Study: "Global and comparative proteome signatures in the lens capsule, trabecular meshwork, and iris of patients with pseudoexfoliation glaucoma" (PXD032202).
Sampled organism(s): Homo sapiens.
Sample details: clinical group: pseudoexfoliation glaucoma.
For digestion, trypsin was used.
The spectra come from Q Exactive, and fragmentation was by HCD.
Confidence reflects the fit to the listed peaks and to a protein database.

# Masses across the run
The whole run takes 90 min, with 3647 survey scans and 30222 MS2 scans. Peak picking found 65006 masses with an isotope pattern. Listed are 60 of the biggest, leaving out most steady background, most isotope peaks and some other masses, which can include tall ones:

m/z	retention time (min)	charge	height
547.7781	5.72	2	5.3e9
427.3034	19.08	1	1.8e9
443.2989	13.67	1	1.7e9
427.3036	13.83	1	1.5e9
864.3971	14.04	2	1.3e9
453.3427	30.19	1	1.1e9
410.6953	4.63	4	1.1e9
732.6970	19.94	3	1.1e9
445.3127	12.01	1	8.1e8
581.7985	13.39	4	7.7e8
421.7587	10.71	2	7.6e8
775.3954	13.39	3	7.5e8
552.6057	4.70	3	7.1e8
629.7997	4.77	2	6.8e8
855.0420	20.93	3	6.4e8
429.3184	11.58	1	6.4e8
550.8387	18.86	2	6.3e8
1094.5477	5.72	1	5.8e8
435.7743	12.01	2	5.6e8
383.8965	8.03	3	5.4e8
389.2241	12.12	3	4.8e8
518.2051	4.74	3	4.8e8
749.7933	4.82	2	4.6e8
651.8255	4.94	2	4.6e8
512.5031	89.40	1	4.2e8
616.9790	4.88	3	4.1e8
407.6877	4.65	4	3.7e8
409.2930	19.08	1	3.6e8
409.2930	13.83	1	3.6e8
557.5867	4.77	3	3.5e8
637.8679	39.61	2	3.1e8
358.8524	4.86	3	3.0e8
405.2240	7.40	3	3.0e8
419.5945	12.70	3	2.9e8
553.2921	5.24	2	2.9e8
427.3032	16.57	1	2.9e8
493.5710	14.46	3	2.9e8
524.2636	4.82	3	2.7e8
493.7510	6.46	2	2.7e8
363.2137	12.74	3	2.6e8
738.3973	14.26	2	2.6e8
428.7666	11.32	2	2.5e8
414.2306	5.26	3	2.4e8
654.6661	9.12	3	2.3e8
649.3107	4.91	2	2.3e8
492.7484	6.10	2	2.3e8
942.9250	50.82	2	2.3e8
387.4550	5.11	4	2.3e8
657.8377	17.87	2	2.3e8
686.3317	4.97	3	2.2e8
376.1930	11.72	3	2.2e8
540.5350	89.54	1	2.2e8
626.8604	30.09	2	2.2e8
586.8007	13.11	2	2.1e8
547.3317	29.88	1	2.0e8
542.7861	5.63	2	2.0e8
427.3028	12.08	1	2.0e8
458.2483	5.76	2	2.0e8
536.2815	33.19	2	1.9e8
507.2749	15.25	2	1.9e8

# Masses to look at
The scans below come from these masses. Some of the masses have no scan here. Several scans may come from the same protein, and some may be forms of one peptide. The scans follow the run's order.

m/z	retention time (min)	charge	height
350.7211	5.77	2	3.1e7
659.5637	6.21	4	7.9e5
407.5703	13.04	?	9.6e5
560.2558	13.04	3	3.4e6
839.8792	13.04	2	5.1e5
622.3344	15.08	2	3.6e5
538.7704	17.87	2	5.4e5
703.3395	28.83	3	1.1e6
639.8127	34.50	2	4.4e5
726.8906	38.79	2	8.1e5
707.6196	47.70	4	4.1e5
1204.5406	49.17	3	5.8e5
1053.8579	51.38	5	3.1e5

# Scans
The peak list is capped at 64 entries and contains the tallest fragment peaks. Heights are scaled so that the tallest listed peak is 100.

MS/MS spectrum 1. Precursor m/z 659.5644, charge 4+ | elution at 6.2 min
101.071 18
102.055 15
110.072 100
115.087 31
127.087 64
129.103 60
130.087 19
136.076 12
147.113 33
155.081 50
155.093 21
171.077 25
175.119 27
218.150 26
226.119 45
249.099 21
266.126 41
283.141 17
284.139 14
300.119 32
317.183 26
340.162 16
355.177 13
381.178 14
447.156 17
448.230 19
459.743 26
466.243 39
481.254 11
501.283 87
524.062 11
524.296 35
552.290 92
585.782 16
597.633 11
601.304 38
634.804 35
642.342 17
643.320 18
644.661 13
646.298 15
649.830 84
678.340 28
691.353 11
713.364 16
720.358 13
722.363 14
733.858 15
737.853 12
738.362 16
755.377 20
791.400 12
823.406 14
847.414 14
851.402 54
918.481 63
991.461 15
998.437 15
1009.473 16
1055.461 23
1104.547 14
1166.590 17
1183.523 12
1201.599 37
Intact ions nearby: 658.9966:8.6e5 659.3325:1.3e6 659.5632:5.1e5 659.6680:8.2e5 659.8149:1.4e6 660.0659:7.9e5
Matches:
1) RGPP[Oxidation]GAP[Oxidation]GEM[Oxidation]GPQGPPGEP[Oxidation]GFRGAP[Oxidation]GK - 0.70
2) anything else - 0.30
Identified fragments:
y1 147.113
y3 317.183
y9 918.481
y9^2 459.743
y11 1104.547
y12 1201.599
y12^2 601.304
y13^2 649.830
y14^2 678.340
b5 481.254
b6 552.290
b8 722.363
b9 851.402
b10 998.437
b11 1055.461
y1-H2O 129.103
y1-NH3 130.087
y15-NH3^2 733.858
b11-CH4SO 991.461
a6 524.296
a9 823.406
internal GPQ 283.141
internal P[Oxidation]GE 300.119
internal GPQG 340.162
internal PPGE 381.178
internal P[Oxidation]GEM[Oxidation] 447.156
Imm-Q 101.071
Imm-E 102.055

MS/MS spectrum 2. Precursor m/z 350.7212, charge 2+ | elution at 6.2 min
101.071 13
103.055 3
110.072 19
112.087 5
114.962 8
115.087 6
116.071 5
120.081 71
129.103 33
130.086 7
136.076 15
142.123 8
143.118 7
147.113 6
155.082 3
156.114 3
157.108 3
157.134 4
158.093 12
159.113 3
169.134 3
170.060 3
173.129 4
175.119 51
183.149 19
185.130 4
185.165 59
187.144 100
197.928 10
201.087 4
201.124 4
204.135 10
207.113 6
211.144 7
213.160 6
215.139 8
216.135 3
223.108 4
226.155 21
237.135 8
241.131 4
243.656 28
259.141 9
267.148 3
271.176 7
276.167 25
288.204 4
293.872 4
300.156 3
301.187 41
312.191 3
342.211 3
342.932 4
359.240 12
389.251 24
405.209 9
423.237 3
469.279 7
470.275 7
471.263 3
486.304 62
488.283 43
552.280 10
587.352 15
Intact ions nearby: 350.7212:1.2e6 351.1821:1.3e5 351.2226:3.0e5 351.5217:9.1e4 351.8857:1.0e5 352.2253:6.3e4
Matches:
1) LVAVNGK - 0.60
2) anything else - 0.40
Identified fragments:
y1 147.113
y2 204.135
y5 488.283
y6 587.352
b2 213.160
y1-H2O 129.103
y1-NH3 130.086
a2 185.165
parent-NH3^2 342.211

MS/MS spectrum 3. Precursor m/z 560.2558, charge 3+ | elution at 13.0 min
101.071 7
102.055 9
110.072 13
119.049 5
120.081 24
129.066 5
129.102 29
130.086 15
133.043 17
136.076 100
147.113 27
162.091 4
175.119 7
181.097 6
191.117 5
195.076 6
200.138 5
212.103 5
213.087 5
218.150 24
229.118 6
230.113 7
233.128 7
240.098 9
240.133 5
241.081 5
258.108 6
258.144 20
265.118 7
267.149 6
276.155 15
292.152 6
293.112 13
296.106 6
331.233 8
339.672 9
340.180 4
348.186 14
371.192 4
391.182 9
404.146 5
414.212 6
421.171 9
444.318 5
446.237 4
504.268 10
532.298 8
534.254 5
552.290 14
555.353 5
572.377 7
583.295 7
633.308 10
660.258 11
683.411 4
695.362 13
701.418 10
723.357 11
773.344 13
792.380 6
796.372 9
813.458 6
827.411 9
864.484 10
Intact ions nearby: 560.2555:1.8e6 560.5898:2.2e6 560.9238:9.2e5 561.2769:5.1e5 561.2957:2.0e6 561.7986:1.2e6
Matches:
1) AFRGQYC[Carbamidomethyl]YELDEK - 0.99
Identified fragments:
y1 147.113
y2 276.155
y3 391.182
y4 504.268
y5 633.308
y6 796.372
b6 723.357
y1-H2O 129.102
y1-NH3 130.086
y2-H2O 258.144
a2 191.117
a6 695.362
Imm-Q 101.071
Imm-E 102.055
Imm-F 120.081
Imm-C(cam) 133.043
Imm-Y 136.076

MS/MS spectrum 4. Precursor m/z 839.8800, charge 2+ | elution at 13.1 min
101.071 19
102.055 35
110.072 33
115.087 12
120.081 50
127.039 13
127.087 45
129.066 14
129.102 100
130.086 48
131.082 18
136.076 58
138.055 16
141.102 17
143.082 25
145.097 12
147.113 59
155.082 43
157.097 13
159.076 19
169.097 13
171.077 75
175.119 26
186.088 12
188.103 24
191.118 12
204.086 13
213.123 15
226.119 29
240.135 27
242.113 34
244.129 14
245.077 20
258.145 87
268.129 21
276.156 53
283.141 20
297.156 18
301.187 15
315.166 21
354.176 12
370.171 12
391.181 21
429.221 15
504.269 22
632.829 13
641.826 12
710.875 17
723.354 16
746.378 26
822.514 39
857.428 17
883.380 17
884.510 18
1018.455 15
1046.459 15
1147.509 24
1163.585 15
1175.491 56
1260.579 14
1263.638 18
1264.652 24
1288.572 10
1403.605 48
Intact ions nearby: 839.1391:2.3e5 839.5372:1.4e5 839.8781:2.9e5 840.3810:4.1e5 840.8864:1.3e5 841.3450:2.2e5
The same neutral mass as scan 3, in a different charge state and at about the same time. Recurring here: that scan's b6, y1, y2, y3 and y4.
Matches:
1) AFRGQYC[Carbamidomethyl]YELDEK - 0.99
Identified fragments:
y1 147.113
y2 276.156
y3 391.181
y4 504.269
b6 723.354
b7 883.380
b8 1046.459
b9 1175.491
b10 1288.572
b11 1403.605
y1-H2O 129.102
y1-NH3 130.086
y2-H2O 258.145
a2 191.118
a8 1018.455
a10 1260.579
Imm-Q 101.071
Imm-E 102.055
Imm-F 120.081
Imm-Y 136.076

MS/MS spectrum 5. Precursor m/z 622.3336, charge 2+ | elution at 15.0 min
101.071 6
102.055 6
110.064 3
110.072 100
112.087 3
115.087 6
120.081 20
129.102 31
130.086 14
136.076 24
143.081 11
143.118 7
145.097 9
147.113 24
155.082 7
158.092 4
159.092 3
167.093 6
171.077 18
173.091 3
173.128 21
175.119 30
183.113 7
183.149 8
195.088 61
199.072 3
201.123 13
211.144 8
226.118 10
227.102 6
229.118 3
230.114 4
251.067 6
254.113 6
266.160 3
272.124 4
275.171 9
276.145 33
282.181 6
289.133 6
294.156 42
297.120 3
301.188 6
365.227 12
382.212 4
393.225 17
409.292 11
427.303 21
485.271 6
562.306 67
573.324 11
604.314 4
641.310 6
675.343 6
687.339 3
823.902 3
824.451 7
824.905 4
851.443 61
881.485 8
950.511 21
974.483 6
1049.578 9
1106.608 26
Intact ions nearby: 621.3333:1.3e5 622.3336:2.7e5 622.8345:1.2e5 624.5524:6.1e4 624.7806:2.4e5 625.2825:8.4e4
Matches:
1) HGVVPLATYMR - 0.99
Identified fragments:
y1 175.119
y5 641.310
y7 851.443
y8 950.511
y9 1049.578
y10 1106.608
b2 195.088
b3 294.156
b4 393.225
y1-NH3 158.092
y2-NH3 289.133
b3-H2O 276.145
a2 167.093
a3 266.160
a4 365.227
internal AT-CO 145.097
internal AT-H2O 155.082
internal AT 173.091
internal PL-CO 183.149
internal PL 211.144
internal PLA 282.181
Imm-H 110.072
Imm-R-NH3 112.087
Imm-Y 136.076

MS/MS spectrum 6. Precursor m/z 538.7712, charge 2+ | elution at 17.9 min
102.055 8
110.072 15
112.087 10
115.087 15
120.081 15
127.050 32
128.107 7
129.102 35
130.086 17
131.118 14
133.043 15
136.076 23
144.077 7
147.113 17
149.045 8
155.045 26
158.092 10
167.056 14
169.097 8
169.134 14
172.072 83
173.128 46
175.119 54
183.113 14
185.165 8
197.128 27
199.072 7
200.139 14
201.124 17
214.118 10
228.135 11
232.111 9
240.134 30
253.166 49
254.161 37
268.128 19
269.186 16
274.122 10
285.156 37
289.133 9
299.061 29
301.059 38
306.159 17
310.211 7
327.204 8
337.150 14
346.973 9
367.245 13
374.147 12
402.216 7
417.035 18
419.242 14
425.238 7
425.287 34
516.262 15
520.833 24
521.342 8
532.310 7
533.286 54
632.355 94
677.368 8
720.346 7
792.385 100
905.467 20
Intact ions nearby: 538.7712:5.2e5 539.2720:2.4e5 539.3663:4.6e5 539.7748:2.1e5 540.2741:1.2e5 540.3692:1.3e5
Matches:
1) GNLC[Carbamidomethyl]VNLMR - 0.99
Identified fragments:
y1 175.119
y2 306.159
y3 419.242
y4 533.286
y5 632.355
y6 792.385
y7 905.467
b2 172.072
b3 285.156
y1-NH3 158.092
y2-NH3 289.133
y3-NH3 402.216
y4-NH3 516.262
b2-NH3 155.045
b3-NH3 268.128
a2 144.077
internal NL-CO 200.139
internal VN 214.118
internal NL 228.135
internal LC[Carbamidomethyl] 274.122
internal VNL 327.204
internal C[Carbamidomethyl]VN 374.147
Imm-R-NH3 112.087
Imm-C(cam) 133.043

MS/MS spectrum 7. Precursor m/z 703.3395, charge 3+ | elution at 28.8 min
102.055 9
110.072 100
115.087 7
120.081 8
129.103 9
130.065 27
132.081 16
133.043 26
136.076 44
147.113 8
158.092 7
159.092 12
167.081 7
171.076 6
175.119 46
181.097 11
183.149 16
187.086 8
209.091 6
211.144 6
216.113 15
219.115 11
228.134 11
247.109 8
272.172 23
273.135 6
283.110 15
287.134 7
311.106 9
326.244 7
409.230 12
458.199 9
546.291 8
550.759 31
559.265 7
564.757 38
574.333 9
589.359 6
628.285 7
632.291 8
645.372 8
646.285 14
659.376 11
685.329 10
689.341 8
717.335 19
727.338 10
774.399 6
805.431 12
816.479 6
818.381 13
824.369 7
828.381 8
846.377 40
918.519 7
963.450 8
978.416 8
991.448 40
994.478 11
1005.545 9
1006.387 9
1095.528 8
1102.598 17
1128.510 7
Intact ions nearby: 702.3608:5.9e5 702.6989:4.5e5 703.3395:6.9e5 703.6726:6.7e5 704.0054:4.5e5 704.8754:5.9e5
Matches:
1) RC[Carbamidomethyl]ELSAEC[Carbamidomethyl]PSLTDSLLEK - 0.99
Identified fragments:
y1 147.113
y5 589.359
y7 805.431
y8 918.519
y9 1005.545
y10 1102.598
b4 559.265
b6 717.335
b7 846.377
y1-H2O 129.103
b5-H2O 628.285
a6 689.341
a7 818.381
Imm-E 102.055
Imm-C(cam) 133.043

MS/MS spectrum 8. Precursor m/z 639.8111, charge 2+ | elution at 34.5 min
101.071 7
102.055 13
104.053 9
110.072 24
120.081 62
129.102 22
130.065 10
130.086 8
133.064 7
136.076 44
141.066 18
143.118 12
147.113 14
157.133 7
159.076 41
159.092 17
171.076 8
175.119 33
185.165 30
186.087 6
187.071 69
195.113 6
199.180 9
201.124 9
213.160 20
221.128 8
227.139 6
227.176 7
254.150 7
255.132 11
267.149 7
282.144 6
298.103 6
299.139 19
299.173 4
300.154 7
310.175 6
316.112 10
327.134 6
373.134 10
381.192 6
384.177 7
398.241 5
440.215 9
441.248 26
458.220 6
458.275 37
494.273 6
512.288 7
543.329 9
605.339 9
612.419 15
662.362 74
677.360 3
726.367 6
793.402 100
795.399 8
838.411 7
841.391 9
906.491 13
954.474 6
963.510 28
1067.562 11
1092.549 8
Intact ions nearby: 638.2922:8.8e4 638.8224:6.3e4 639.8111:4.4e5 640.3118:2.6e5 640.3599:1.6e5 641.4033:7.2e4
Matches:
1) GEEGIMGFP[Oxidation]GLR - 0.99
Identified fragments:
y1 175.119
y4 458.275
y5 605.339
y6 662.362
y7 793.402
y8 906.491
y9 963.510
y10 1092.549
b2 187.071
b3 316.112
b4 373.134
y4-NH3 441.248
b3-H2O 298.103
a2 159.076
internal P[Oxidation]G 171.076
internal EGI-H2O 282.144
internal EGI 300.154
Imm-E 102.055
Imm-M 104.053
Imm-F 120.081

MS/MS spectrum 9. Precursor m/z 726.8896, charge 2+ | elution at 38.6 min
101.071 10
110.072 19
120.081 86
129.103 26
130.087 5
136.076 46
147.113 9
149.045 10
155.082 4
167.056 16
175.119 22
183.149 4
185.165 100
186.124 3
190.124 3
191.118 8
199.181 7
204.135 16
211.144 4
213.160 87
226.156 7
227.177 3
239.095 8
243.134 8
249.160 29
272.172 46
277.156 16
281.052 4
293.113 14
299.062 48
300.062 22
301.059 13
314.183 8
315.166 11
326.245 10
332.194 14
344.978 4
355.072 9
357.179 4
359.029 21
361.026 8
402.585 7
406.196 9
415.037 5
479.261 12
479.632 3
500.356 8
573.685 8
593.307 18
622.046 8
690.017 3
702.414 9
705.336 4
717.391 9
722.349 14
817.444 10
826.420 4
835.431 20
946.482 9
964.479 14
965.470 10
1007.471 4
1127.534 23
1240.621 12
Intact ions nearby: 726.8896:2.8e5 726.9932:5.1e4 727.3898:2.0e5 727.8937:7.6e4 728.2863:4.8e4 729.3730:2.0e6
Matches:
1) VILYELENFQGK - 0.99
Identified fragments:
y1 147.113
y2 204.135
y3 332.194
y4 479.261
y5 593.307
y6 722.349
y7 835.431
y8 964.479
y9 1127.534
y10 1240.621
b2 213.160
b3 326.245
y1-H2O 129.103
y1-NH3 130.087
y2-H2O 186.124
y3-H2O 314.183
y3-NH3 315.166
a2 185.165
internal IL-CO 199.181
internal IL 227.177
internal EL 243.134
internal LY-CO 249.160
internal LY 277.156
internal YE 293.113
internal LEN 357.179
internal LYE 406.196
Imm-Q 101.071
Imm-F 120.081
Imm-Y 136.076

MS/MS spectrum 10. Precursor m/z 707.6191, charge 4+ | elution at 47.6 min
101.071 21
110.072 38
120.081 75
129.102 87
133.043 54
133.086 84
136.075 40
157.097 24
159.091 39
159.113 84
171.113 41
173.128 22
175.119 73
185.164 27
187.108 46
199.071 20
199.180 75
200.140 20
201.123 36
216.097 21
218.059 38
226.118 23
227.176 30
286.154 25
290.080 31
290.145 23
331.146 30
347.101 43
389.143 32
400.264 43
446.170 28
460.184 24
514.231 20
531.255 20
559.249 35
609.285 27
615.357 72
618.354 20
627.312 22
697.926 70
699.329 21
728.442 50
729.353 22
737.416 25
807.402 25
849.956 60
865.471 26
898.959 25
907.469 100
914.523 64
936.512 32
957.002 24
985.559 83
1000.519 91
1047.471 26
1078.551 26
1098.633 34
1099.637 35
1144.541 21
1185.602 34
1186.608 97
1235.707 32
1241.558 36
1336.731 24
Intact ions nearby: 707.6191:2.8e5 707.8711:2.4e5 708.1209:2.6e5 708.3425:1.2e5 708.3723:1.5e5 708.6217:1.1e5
Matches:
1) LGC[Carbamidomethyl]EVLGVSVDSQFTHLAWINTPRK - 0.99
Identified fragments:
y3 400.264
y5 615.357
y6 728.442
y7 914.523
y8 985.559
y9 1098.633
y10 1235.707
y10^2 618.354
y11 1336.731
y14^2 849.956
y15^2 907.469
y16^2 957.002
y17^2 1000.519
y19^2 1078.551
b2 171.113
b3 331.146
b4 460.184
b5 559.249
b7 729.353
y1-H2O 129.102
y15-NH3^2 898.959
a5 531.255
internal GV 157.097
internal VS-CO 159.113
internal VS 187.108
internal SQ 216.097
internal GC[Carbamidomethyl] 218.059
internal C[Carbamidomethyl]E 290.080
internal GC[Carbamidomethyl]E 347.101
internal GC[Carbamidomethyl]EV 446.170
Imm-Q 101.071
Imm-H 110.072
Imm-F 120.081
Imm-C(cam) 133.043
Imm-W 159.091
y9 isotope 1099.637

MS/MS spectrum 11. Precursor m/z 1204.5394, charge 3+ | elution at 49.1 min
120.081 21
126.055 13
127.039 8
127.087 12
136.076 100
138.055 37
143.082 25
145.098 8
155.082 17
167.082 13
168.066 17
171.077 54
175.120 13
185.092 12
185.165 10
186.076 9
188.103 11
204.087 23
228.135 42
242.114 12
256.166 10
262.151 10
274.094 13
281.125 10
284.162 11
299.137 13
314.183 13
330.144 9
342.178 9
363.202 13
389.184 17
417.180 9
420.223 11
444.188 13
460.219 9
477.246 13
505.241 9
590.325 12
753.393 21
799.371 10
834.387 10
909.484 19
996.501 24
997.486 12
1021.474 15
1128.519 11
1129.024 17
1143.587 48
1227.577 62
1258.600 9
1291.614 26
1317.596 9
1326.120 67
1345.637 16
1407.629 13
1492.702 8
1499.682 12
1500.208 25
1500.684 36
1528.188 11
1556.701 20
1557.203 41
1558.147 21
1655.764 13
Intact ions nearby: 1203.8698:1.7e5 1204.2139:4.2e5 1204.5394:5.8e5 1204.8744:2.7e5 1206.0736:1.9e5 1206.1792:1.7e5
Matches: unknown

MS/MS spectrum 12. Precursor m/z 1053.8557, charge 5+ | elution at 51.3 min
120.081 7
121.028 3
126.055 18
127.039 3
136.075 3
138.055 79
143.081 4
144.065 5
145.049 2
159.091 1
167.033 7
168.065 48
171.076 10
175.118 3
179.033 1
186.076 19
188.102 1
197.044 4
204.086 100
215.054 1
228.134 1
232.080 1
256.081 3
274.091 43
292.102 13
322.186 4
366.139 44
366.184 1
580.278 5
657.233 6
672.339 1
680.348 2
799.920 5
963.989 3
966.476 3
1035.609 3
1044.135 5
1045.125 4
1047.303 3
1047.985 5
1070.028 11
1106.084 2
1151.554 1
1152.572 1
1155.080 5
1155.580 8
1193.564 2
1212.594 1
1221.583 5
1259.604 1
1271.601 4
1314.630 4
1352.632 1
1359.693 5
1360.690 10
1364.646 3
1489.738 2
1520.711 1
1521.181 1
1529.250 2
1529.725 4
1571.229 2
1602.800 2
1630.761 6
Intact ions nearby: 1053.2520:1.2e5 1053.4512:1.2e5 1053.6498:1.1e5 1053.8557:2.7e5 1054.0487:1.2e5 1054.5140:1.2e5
Matches: unidentified

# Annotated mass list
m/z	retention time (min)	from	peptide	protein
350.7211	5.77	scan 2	LVAVNGK (uncertain)	-
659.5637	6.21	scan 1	RGPP[Oxidation]GAP[Oxidation]GEM[Oxidation]GPQGPPGEP[Oxidation]GFRGAP[Oxidation]GK (uncertain)	COL4A2, if the peptide is right
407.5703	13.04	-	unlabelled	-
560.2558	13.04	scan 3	AFRGQYC[Carbamidomethyl]YELDEK	VTN
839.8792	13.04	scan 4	AFRGQYC[Carbamidomethyl]YELDEK	VTN
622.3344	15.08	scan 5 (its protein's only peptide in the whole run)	HGVVPLATYMR	RPL21 (rests on one peptide)
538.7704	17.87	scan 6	GNLC[Carbamidomethyl]VNLMR	C1QB
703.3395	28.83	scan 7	RC[Carbamidomethyl]ELSAEC[Carbamidomethyl]PSLTDSLLEK	CRYBB3
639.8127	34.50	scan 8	GEEGIMGFP[Oxidation]GLR	COL4A2
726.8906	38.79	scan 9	VILYELENFQGK	CRYBB3
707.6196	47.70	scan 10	LGC[Carbamidomethyl]EVLGVSVDSQFTHLAWINTPRK	PRDX2
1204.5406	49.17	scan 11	unlabelled	-
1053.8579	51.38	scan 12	unlabelled	-

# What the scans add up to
- Scans 7 and 9: 2 peptides of Beta-crystallin B3 (CRYBB3, P26998). These scans cover residues 26-55 of its 211 residues.